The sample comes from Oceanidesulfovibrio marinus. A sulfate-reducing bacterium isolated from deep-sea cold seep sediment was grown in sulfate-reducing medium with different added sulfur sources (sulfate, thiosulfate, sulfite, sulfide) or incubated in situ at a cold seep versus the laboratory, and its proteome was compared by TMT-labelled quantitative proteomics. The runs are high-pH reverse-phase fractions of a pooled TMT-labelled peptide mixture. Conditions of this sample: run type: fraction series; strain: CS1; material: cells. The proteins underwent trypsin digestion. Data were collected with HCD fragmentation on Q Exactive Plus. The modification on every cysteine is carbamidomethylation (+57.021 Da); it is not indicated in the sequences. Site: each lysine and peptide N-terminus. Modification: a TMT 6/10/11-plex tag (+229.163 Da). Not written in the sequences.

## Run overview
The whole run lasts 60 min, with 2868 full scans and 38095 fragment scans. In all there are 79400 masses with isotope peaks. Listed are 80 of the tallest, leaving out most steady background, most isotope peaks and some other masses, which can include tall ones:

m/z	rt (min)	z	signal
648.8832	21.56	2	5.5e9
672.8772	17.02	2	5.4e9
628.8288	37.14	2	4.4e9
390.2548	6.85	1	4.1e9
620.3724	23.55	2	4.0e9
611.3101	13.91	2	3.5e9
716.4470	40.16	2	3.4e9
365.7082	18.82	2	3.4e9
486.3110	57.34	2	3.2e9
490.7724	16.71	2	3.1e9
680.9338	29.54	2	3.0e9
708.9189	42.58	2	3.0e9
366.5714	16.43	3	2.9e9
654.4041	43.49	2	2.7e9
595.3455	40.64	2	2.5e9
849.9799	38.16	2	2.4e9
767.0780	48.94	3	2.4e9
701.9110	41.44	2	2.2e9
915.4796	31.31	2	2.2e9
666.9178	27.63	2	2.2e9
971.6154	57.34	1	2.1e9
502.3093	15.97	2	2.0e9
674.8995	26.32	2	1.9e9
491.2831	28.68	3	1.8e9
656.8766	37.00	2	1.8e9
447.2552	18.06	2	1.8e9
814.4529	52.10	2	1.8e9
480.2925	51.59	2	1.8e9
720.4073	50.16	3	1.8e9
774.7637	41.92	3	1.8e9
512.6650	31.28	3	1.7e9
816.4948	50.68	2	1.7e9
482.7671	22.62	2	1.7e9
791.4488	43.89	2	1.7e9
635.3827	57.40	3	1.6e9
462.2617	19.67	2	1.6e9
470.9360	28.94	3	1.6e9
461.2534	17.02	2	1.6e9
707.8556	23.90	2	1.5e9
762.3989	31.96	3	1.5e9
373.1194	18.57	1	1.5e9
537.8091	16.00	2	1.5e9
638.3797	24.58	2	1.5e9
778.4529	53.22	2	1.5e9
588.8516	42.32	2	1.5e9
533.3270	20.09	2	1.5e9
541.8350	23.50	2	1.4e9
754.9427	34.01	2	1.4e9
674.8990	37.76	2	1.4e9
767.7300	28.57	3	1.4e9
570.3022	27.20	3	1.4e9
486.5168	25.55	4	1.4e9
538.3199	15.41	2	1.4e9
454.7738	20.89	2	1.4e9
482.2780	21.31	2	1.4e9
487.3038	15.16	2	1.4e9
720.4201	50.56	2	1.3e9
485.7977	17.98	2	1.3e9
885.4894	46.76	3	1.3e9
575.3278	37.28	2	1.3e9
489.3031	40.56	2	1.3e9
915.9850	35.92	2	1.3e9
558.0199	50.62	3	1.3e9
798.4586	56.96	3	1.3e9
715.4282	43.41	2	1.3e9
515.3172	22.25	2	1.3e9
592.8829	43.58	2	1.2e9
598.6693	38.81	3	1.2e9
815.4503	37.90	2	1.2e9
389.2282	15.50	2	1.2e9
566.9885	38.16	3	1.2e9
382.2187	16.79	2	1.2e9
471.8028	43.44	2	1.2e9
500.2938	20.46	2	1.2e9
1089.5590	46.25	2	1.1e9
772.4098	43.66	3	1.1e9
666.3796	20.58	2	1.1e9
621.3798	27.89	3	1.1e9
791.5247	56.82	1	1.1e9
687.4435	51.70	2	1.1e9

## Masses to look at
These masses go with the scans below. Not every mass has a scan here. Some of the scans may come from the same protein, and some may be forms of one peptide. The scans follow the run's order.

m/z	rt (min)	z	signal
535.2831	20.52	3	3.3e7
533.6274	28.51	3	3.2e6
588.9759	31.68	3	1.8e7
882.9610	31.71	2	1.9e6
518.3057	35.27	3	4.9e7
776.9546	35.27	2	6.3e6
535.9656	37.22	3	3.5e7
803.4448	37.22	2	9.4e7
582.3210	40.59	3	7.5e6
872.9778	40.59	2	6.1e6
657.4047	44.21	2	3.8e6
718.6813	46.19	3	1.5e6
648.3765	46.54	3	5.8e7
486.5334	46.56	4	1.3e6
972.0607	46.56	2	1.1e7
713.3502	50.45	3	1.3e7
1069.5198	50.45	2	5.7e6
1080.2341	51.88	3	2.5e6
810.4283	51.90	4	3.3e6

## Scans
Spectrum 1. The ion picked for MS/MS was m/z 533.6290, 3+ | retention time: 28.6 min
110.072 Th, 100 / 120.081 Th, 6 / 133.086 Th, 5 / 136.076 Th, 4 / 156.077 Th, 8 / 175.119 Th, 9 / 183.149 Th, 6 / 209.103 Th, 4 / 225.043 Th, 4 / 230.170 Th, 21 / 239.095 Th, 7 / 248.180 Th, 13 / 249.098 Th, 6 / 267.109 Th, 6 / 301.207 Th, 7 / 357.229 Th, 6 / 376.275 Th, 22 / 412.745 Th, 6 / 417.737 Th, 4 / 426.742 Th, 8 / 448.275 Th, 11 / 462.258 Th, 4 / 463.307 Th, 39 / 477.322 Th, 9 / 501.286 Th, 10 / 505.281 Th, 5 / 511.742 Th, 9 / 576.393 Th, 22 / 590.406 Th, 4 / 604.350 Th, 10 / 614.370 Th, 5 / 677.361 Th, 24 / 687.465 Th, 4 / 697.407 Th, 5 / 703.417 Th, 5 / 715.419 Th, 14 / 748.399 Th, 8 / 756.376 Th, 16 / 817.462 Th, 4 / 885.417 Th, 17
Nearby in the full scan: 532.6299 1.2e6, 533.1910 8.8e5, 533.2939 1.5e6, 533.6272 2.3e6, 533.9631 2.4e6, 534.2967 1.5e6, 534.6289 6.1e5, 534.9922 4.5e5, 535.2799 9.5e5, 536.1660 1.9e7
Peptide matches: {"FTYDEHLSK at M+1": "99%"}
Source protein: Valine--tRNA ligase (valS, A0ABX6NJ08)
Identified fragments:
110.072,H immonium
463.307,y2
576.393,y3
376.275,y1
230.170,cleaved tag
885.417,b5
756.376,b4
511.742,b6²⁺
120.081,F immonium
267.109,internal EH
357.229,y4²⁺
249.098,internal EH-H2O
412.745,y5-H2O²⁺
136.076,Y immonium

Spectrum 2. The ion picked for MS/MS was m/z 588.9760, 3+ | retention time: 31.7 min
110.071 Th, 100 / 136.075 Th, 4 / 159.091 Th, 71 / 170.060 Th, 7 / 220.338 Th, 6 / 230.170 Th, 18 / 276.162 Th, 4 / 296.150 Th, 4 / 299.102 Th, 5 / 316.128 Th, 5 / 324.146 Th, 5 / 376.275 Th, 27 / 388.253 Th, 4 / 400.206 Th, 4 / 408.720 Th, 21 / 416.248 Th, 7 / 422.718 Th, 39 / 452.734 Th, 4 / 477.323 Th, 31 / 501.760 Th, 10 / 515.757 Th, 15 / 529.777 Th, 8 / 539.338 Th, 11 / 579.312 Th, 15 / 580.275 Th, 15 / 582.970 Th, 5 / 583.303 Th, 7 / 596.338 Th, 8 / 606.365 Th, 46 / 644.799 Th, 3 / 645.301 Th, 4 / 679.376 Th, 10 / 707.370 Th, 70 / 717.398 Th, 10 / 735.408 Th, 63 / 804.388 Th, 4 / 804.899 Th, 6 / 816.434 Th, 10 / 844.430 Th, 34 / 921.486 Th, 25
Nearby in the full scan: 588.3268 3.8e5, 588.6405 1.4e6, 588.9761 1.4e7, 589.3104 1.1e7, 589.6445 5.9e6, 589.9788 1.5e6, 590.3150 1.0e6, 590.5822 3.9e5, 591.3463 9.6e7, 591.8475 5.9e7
Peptide matches: {"WYQHWEETK": "99%"}
Source protein: Valine--tRNA ligase (valS, A0ABX6NJ08)
Identified fragments:
110.071,H immonium
159.091,W immonium
707.370,b3
735.408,y4
606.365,y3
422.718,b4²⁺
844.430,b4
477.323,y2
376.275,y1
921.486,y5
230.170,cleaved tag
580.275,b6²⁺
579.312,b2
515.757,b5²⁺
816.434,a4
679.376,a3
717.398,y4-H2O
529.777,y6²⁺
416.248,b1
583.303,precursor-NH3³⁺
316.128,internal WE
582.970,precursor-H2O³⁺
324.146,internal HW
136.075,Y immonium
452.734,y5-NH3²⁺
296.150,internal HW-CO
645.301,b7²⁺+i
388.253,a1
644.799,b7²⁺

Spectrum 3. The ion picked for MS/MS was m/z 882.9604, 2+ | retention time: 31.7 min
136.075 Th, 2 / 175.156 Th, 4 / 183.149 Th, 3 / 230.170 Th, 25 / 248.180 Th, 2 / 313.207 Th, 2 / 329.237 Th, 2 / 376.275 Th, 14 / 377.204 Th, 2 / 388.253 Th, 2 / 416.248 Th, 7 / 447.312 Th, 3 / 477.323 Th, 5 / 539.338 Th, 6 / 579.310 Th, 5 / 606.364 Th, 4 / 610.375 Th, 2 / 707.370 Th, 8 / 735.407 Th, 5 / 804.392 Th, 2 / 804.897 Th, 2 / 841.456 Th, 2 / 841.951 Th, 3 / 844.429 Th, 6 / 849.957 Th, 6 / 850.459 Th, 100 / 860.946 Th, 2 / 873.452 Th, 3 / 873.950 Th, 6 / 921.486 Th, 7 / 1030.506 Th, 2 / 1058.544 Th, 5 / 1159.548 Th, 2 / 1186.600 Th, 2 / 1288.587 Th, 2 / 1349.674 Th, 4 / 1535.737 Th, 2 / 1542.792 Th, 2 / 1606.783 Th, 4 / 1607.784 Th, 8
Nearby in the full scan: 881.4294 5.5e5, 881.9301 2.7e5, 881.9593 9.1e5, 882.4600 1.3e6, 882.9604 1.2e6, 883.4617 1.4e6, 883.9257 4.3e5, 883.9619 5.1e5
Same neutral mass as scan 2, in a different charge state and at about the same time. Shared peaks include scan 2's b2, b3, b4, y1, y2, y3, y4 and y5.
Peptide matches: {"WYQHWEETK": "99%"}
Source protein: Valine--tRNA ligase (valS, A0ABX6NJ08)
Identified fragments:
230.170,cleaved tag
376.275,y1
707.370,b3
416.248,b1
921.486,y5
873.950,precursor-H2O²⁺
844.429,b4
1058.544,y6
477.323,y2
735.407,y4
579.310,b2
606.364,y3
1349.674,y8
1186.600,y7
136.075,Y immonium
388.253,a1
1159.548,b6
1030.506,b5
1288.587,b7

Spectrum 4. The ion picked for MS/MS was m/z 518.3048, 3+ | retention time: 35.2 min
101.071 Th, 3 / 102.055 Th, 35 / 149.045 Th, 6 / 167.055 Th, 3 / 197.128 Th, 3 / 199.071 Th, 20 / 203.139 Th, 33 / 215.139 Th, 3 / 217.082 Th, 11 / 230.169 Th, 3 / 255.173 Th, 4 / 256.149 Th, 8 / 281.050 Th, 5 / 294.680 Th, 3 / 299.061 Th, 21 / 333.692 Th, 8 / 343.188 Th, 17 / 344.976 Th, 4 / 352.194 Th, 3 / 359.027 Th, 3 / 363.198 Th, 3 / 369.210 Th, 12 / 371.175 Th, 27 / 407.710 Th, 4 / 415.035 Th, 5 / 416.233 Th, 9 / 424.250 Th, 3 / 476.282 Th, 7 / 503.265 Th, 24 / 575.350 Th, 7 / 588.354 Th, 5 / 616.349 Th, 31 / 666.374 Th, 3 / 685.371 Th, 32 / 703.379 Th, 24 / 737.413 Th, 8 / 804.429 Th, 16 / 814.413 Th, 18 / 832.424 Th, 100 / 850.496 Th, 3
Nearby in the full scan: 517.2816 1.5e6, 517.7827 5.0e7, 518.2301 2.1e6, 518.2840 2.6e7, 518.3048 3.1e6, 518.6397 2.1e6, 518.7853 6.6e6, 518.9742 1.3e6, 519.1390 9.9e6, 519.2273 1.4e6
Peptide matches: {"HGLEALQVITSR": "90%"}
Source protein: Valine--tRNA ligase (valS, A0ABX6NJ08)
Identified fragments:
102.055,E immonium
369.210,b5²⁺
737.413,b5
333.692,b4²⁺
476.282,y4
575.350,y5
101.071,Q immonium
363.198,y3
230.169,cleaved tag
850.496,b6
666.374,b4
424.250,b2

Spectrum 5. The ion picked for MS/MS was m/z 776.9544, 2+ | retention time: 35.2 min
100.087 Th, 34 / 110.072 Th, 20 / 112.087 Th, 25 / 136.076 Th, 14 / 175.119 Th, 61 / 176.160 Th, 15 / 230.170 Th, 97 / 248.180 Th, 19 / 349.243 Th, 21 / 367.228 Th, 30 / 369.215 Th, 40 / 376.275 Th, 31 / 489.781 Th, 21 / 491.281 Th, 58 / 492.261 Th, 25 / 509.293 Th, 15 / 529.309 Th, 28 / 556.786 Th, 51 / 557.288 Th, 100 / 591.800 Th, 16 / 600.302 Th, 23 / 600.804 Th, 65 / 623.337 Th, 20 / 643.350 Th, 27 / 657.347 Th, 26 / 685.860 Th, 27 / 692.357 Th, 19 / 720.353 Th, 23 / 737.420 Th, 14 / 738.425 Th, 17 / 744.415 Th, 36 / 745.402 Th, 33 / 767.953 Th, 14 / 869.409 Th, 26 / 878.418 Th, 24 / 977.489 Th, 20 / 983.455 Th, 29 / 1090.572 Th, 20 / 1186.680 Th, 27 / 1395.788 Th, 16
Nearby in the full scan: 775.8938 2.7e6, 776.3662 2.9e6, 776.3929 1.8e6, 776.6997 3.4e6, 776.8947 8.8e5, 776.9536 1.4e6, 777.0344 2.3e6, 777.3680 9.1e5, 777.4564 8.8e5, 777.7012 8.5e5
Peptide matches: {"HGLEALQVITSR": "90%"}
Source protein: Valine--tRNA ligase (valS, A0ABX6NJ08)
Identified fragments:
230.170,cleaved tag
175.119,y1
367.228,b1
1186.680,y11
112.087,R-NH3 immonium
489.781,b7²⁺
110.072,H immonium
737.420,b5
767.953,precursor-H2O²⁺

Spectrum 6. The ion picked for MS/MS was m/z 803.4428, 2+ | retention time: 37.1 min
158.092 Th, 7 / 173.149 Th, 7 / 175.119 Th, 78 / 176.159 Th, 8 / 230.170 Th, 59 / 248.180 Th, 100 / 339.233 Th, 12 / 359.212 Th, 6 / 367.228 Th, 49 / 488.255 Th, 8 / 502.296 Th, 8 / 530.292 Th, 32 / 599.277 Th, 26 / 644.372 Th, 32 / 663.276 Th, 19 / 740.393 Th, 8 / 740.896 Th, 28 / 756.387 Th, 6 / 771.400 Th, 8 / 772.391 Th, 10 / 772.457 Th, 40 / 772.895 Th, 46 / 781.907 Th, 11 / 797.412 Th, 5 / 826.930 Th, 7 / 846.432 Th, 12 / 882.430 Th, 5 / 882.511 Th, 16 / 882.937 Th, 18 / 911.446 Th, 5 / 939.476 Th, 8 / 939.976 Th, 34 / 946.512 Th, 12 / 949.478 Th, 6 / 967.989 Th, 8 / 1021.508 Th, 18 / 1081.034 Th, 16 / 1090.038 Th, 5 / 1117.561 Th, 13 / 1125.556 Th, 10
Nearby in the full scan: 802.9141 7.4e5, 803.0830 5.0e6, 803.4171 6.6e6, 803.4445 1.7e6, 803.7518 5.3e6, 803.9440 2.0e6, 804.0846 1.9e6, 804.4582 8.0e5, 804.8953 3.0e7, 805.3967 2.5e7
Peptide matches: {"EEYGGAILQQIR": "90%"}
Source protein: Valine--tRNA ligase (valS, A0ABX6NJ08)
Identified fragments:
175.119,y1
230.170,cleaved tag
488.255,b2
158.092,y1-NH3
359.212,b1
949.478,b7

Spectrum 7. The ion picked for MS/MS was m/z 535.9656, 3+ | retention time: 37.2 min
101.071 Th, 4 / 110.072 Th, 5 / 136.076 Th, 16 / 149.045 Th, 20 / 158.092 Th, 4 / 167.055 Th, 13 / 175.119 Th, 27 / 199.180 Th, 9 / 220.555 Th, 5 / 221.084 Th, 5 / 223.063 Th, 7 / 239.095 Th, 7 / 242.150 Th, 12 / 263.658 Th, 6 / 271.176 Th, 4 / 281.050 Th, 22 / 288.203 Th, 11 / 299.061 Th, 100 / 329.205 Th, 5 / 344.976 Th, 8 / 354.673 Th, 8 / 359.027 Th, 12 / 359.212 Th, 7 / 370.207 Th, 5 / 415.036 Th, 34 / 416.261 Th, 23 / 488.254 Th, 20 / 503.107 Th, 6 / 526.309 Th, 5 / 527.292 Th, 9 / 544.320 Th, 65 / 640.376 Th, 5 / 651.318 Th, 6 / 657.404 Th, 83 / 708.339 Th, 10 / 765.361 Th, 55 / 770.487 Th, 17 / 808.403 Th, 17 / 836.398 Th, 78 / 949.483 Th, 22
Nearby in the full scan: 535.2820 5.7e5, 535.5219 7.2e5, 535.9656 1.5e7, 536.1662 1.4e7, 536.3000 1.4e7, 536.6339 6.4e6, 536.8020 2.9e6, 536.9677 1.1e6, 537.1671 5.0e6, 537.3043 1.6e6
The same neutral mass as scan 6, at another charge and at about the same time. The peaks in common include that scan's b1, b2, b7 and y1.
Peptide matches: {"EEYGGAILQQIR": "99%"}
Source protein: Valine--tRNA ligase (valS, A0ABX6NJ08)
Identified fragments:
657.404,y5
836.398,b6
544.320,y4
765.361,b5
175.119,y1
416.261,y3
949.483,b7
488.254,b2
808.403,a6
770.487,y6
136.076,Y immonium
242.150,internal LQ
288.203,y2
708.339,b4
527.292,y4-NH3
359.212,b1
651.318,b3
329.205,y5²⁺
640.376,y5-NH3
370.207,internal LQQ
526.309,y4-H2O
271.176,y2-NH3
101.071,Q immonium
158.092,y1-NH3

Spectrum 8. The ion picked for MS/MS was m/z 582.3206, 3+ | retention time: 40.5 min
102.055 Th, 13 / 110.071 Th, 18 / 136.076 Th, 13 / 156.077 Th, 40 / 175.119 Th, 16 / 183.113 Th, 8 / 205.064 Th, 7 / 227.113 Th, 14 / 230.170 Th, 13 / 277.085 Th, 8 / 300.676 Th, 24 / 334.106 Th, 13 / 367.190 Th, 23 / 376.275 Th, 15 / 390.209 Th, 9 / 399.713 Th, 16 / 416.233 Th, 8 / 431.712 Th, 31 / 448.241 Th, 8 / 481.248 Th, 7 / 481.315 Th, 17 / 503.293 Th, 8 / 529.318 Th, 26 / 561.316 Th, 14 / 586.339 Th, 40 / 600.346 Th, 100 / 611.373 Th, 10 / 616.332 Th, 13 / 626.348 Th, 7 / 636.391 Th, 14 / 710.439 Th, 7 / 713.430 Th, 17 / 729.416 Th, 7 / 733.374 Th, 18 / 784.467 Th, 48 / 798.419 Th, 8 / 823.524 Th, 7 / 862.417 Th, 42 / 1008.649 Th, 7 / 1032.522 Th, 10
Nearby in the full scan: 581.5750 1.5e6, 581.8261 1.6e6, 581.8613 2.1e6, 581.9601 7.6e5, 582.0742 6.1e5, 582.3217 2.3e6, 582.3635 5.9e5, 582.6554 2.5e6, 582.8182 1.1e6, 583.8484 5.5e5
Peptide matches: {"DAIGM[Oxidation]EVALPLTNR": "99%"}
Source protein: Valine--tRNA ligase (valS, A0ABX6NJ08)
Identified fragments:
600.346,y5
784.467,y7
862.417,b6
586.339,b4
529.318,b3
300.676,y5²⁺
733.374,b5
713.430,y6
175.119,y1
334.106,internal GM[Oxidation]E
230.170,cleaved tag
102.055,E immonium
1032.522,b8
390.209,y3
416.233,b2
798.419,b6-CH4SO
503.293,y4
277.085,internal M[Oxidation]E
205.064,internal GM[Oxidation]

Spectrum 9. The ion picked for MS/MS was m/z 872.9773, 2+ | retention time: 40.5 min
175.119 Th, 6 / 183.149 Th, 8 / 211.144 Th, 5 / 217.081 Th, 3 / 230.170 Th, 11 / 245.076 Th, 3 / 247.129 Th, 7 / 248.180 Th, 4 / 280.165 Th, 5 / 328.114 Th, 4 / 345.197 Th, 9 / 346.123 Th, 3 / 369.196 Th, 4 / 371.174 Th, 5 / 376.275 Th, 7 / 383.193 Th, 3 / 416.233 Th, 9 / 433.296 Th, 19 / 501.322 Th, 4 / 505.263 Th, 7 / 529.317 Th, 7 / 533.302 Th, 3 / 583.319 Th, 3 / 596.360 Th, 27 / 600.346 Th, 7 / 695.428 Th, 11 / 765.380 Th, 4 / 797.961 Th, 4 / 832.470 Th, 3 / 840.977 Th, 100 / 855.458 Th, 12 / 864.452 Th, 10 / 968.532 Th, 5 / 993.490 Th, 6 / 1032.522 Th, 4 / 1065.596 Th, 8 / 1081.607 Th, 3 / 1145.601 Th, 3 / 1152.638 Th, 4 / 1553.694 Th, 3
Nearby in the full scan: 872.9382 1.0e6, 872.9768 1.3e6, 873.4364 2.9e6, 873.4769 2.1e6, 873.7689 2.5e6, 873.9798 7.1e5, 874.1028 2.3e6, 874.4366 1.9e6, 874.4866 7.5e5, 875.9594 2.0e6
The same neutral mass as scan 8, in a different charge state and at about the same time. Shared peaks include that scan's b2, b3, b8, y1 and y5.
Peptide matches: {"DAIGM[Oxidation]EVALPLTNR": "90%"}
Source protein: Valine--tRNA ligase (valS, A0ABX6NJ08)
Identified fragments:
840.977,precursor-CH4SO²⁺
230.170,cleaved tag
416.233,b2
345.197,b1
529.317,b3
600.346,y5
175.119,y1
1032.522,b8
501.322,a3
1152.638,y11-CH4SO
1145.601,b9
1081.607,b9-CH4SO
583.319,y5-NH3

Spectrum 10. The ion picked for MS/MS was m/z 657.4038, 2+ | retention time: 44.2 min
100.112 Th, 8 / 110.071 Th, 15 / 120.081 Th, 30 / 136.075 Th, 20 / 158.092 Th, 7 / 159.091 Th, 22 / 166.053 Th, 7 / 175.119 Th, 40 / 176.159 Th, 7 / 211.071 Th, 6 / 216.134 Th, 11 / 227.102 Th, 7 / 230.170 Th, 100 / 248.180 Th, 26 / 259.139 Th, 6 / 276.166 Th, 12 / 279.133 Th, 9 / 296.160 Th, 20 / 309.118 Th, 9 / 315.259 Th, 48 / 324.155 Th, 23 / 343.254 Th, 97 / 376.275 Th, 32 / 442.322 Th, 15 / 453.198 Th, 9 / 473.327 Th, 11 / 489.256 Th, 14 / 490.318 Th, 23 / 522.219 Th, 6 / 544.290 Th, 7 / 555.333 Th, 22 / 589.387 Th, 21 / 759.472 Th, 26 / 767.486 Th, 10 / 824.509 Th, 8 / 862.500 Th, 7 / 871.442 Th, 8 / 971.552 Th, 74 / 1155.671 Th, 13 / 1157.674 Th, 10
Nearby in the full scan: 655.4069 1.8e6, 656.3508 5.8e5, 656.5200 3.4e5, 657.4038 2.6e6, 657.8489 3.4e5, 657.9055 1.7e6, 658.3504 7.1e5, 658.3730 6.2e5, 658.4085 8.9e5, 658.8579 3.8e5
Peptide matches: {"LPDLVVATTR": "99%"}
Source protein: Valine--tRNA ligase (valS, A0ABX6NJ08)
Identified fragments:
230.170,cleaved tag
343.254,b1
971.552,y9
315.259,a1
175.119,y1
759.472,y7
555.333,b3
276.166,y2
767.486,b5
158.092,y1-NH3
259.139,y2-NH3

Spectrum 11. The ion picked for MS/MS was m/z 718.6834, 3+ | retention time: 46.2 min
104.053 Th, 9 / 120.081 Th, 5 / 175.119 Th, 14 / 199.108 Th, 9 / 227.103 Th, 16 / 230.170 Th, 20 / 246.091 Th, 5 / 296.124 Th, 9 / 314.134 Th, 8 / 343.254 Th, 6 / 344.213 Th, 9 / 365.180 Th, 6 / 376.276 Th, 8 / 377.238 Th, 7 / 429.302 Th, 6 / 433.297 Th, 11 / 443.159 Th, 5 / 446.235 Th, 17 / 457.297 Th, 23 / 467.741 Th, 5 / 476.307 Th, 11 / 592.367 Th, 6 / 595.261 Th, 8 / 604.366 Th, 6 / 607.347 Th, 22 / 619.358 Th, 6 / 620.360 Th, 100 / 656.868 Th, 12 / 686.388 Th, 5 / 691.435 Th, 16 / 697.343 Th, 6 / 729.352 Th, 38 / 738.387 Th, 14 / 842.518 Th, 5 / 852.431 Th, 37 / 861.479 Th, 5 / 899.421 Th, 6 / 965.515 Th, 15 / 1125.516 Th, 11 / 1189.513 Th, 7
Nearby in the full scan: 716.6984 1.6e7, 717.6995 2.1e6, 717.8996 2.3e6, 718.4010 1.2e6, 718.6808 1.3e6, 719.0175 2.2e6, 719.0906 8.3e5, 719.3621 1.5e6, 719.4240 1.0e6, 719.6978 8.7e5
Peptide matches: {"FVMMNLPESM[Oxidation]PADAAER": "99%"}
Source protein: Valine--tRNA ligase (valS, A0ABX6NJ08)
Identified fragments:
729.352,y7
852.431,b5
607.347,b3
230.170,cleaved tag
446.235,y4
965.515,b6
175.119,y1
738.387,b4
1125.516,y11-CH4SO
476.307,b2
296.124,internal PES-H2O
104.053,M immonium
595.261,y11²⁺
314.134,internal PES
377.238,b1
1189.513,y11
899.421,y9-CH4SO
697.343,precursor-CH4SO³⁺
365.180,y7²⁺
120.081,F immonium

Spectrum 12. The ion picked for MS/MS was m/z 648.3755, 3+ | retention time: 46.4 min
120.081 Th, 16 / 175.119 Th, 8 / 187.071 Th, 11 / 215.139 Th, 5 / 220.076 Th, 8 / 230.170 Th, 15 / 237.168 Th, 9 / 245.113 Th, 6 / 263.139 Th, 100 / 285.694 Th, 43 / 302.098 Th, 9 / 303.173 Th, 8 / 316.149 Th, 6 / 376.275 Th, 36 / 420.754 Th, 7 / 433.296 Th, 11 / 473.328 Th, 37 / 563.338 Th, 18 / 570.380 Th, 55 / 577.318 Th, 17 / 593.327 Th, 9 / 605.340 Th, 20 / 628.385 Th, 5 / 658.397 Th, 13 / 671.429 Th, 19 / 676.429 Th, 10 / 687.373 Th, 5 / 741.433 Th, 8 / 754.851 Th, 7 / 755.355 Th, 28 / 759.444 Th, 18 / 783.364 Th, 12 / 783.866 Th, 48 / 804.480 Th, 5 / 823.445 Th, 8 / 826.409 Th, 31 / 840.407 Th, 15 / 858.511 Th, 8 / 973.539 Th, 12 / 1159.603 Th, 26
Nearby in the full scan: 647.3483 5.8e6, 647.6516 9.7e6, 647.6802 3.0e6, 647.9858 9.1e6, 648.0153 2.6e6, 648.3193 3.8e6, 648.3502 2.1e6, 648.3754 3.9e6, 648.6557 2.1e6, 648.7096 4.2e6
Peptide matches: {"LDSLTVDADITPPK": "99%"}
Source protein: Valine--tRNA ligase (valS, A0ABX6NJ08)
Identified fragments:
570.380,y3
285.694,y3²⁺
473.328,y2
376.275,y1
1159.603,b9
671.429,y4
759.444,b5
230.170,cleaved tag
658.397,b4
973.539,b7
302.098,internal DAD
237.168,y2²⁺
741.433,b5-H2O
858.511,b6
316.149,internal DSL
Looks chimeric with: YGIIQGEEFAPGLYR (3+), giving y1 175.119, b3 563.338, y5 605.340, b5 804.480, y7 823.445

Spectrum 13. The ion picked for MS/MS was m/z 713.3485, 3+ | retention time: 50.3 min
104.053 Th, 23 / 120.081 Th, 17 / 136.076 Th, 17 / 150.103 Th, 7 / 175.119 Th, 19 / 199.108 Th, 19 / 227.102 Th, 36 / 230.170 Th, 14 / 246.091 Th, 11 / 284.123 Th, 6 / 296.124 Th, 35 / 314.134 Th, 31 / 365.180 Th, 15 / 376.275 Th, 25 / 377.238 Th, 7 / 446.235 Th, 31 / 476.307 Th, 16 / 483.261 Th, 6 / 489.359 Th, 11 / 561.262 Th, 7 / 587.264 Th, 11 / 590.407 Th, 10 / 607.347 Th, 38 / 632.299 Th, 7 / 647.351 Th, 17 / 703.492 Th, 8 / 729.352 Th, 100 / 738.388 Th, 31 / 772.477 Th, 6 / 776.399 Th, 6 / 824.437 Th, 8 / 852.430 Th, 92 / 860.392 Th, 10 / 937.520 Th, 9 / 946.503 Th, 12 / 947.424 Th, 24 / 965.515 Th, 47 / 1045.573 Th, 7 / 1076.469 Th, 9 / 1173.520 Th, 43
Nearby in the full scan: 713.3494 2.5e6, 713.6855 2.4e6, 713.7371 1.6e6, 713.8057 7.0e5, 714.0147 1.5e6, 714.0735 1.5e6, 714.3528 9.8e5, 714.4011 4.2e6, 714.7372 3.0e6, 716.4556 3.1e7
Relative to scan 11, this peptide measures about 16.00 Da lighter. Recurring here: that scan's b3, b4, b5, b6, y1, y4, y7 and y7²⁺. Moved by the same mass, divided by the ion's charge: scan 11's y11 to 1173.520, y11²⁺ to 587.264.
Peptide matches: {"FVMMNLPESMPADAAER": "99%"}
Source protein: Valine--tRNA ligase (valS, A0ABX6NJ08)
Identified fragments:
729.352,y7
852.430,b5
965.515,b6
1173.520,y11
607.347,b3
227.102,internal PE
296.124,internal PES-H2O
446.235,y4
738.388,b4
314.134,internal PES
947.424,y9
104.053,M immonium
175.119,y1
199.108,internal PE-CO
120.081,F immonium
476.307,b2
365.180,y7²⁺
230.170,cleaved tag
587.264,y11²⁺
246.091,internal MN
860.392,y8
937.520,a6
1076.469,y10
824.437,a5
377.238,b1
561.262,y5
632.299,y6
284.123,internal PAD

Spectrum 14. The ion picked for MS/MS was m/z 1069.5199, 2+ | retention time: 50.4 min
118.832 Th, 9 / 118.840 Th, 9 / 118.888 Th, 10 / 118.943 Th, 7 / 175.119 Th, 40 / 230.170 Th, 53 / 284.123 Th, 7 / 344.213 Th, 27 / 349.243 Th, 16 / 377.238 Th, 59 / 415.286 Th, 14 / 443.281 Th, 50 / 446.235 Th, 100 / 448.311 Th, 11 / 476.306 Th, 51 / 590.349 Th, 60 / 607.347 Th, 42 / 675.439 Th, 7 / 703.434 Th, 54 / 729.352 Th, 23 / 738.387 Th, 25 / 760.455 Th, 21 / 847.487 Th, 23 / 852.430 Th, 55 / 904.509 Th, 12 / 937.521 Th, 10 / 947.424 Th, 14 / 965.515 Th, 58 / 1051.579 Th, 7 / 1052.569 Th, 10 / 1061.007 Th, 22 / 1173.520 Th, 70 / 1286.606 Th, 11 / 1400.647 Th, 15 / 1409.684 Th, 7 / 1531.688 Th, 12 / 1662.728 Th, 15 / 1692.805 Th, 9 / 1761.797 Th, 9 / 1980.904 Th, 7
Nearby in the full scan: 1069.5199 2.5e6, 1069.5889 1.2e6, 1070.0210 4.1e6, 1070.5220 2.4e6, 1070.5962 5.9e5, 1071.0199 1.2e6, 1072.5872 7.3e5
Same neutral mass as scan 13, in a different charge state and at about the same time. The peaks in common include that scan's b4, b5, b6, y1, y4, y7, y9 and y11.
Peptide matches: {"FVMMNLPESMPADAAER": "99%"}
Source protein: Valine--tRNA ligase (valS, A0ABX6NJ08)
Identified fragments:
446.235,y4
1173.520,y11
377.238,b1
965.515,b6
852.430,b5
230.170,cleaved tag
476.306,b2
607.347,b3
175.119,y1
738.387,b4
729.352,y7
1061.007,precursor-NH3²⁺
349.243,a1
1400.647,y13
1662.728,y15
947.424,y9
1531.688,y14
448.311,a2
1286.606,y12
937.521,a6
1692.805,b13
1761.797,y16
1409.684,b10
284.123,internal PAD

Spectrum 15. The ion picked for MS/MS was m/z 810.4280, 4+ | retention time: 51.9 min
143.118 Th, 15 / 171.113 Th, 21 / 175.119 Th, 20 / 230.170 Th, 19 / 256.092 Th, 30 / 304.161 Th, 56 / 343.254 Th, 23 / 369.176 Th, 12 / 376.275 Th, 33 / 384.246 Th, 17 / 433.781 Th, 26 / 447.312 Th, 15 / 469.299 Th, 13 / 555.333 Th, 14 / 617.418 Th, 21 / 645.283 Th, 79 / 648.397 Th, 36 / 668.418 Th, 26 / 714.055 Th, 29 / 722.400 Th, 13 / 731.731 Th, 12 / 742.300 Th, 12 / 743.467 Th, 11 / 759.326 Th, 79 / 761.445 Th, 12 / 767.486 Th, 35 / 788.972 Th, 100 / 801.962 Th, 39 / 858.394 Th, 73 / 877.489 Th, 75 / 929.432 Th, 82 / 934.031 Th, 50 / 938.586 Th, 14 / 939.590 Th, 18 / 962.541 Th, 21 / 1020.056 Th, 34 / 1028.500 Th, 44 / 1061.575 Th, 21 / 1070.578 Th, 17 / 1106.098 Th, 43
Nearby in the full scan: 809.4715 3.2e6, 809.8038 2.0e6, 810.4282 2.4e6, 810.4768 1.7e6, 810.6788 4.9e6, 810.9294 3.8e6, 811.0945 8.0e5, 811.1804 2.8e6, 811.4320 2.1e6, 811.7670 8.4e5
Against scan 10, the neutral mass is about 1924.89 Da heavier. Shared peaks include that scan's b1, b3, b5 and y1.
Peptide matches: {"LPDLVVATTRPETMLGDTAVAVNPEDER": "99%"}
Source protein: Valine--tRNA ligase (valS, A0ABX6NJ08)
Identified fragments:
929.432,y8
759.326,y6
645.283,y5
877.489,b14²⁺
858.394,y7
304.161,y2
934.031,b15²⁺
1028.500,y9
1106.098,b19²⁺
648.397,b10²⁺
767.486,b5
1020.056,b17²⁺
668.418,b4
343.254,b1
171.113,internal VA
962.541,b16²⁺
1061.575,b18-H2O²⁺
175.119,y1
230.170,cleaved tag
1070.578,b18²⁺
143.118,internal VA-CO
555.333,b3
742.300,y6-NH3
761.445,b12²⁺

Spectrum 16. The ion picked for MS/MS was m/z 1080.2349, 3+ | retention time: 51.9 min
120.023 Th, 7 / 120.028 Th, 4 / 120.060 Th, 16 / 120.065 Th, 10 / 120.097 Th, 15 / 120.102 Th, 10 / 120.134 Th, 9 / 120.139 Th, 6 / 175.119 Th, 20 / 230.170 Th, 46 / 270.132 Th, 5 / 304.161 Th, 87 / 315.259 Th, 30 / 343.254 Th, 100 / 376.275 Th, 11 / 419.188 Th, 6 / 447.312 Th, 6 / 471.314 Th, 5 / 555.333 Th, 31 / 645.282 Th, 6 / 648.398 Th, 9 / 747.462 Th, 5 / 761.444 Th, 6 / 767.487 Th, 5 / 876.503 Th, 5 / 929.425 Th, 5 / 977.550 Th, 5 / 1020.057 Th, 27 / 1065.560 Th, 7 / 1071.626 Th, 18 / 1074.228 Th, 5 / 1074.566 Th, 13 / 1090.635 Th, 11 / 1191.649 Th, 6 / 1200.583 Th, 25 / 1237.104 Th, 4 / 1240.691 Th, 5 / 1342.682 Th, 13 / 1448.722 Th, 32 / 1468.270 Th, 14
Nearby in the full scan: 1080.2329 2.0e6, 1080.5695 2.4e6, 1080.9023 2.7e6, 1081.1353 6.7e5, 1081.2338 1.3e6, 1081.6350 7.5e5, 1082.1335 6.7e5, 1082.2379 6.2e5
The same neutral mass as scan 15, in a different charge state and at about the same time. Shared peaks include that scan's b5, b10²⁺, b12²⁺, b17²⁺, y1, y2, y5 and y8.
Peptide matches: {"LPDLVVATTRPETMLGDTAVAVNPEDER": "90%"}
Source protein: Valine--tRNA ligase (valS, A0ABX6NJ08)
Identified fragments:
343.254,b1
304.161,y2
230.170,cleaved tag
1448.722,y27²⁺
555.333,b3
315.259,a1
1020.057,b17²⁺
1200.583,y11
175.119,y1
1468.270,b26²⁺
1074.566,precursor-H2O³⁺+i
1342.682,y25²⁺
648.398,b10²⁺
761.444,b12²⁺
419.188,y3
645.282,y5
1240.691,b22²⁺
1074.228,precursor-H2O³⁺
767.487,b5
929.425,y8

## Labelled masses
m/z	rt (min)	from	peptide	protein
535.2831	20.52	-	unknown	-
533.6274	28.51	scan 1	FTYDEHLSK at M+1	valS
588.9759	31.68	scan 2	WYQHWEETK	valS
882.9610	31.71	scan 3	WYQHWEETK	valS
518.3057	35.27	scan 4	HGLEALQVITSR	valS
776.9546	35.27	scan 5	HGLEALQVITSR	valS
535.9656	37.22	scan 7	EEYGGAILQQIR	valS
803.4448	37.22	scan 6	EEYGGAILQQIR	valS
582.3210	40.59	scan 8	DAIGM[Oxidation]EVALPLTNR	valS
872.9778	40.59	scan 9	DAIGM[Oxidation]EVALPLTNR	valS
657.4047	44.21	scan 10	LPDLVVATTR	valS
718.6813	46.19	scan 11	FVMMNLPESM[Oxidation]PADAAER	valS
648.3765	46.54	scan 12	LDSLTVDADITPPK	valS
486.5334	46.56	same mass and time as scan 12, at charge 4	LDSLTVDADITPPK	valS
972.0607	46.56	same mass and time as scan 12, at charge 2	LDSLTVDADITPPK	valS
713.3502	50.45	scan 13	FVMMNLPESMPADAAER	valS
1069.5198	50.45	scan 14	FVMMNLPESMPADAAER	valS
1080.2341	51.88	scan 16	LPDLVVATTRPETMLGDTAVAVNPEDER	valS
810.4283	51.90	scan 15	LPDLVVATTRPETMLGDTAVAVNPEDER	valS

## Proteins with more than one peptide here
- Scans 1, 2, 3, 4, 5, 6, 7, 8, 9, 10, 11, 12, 13, 14, 15 and 16: 9 peptides of Valine--tRNA ligase (valS, A0ABX6NJ08). These scans cover residues 19-27, 123-134, 147-155, 218-245, 248-261, 297-308, 593-609 and 792-805 of its 896 residues.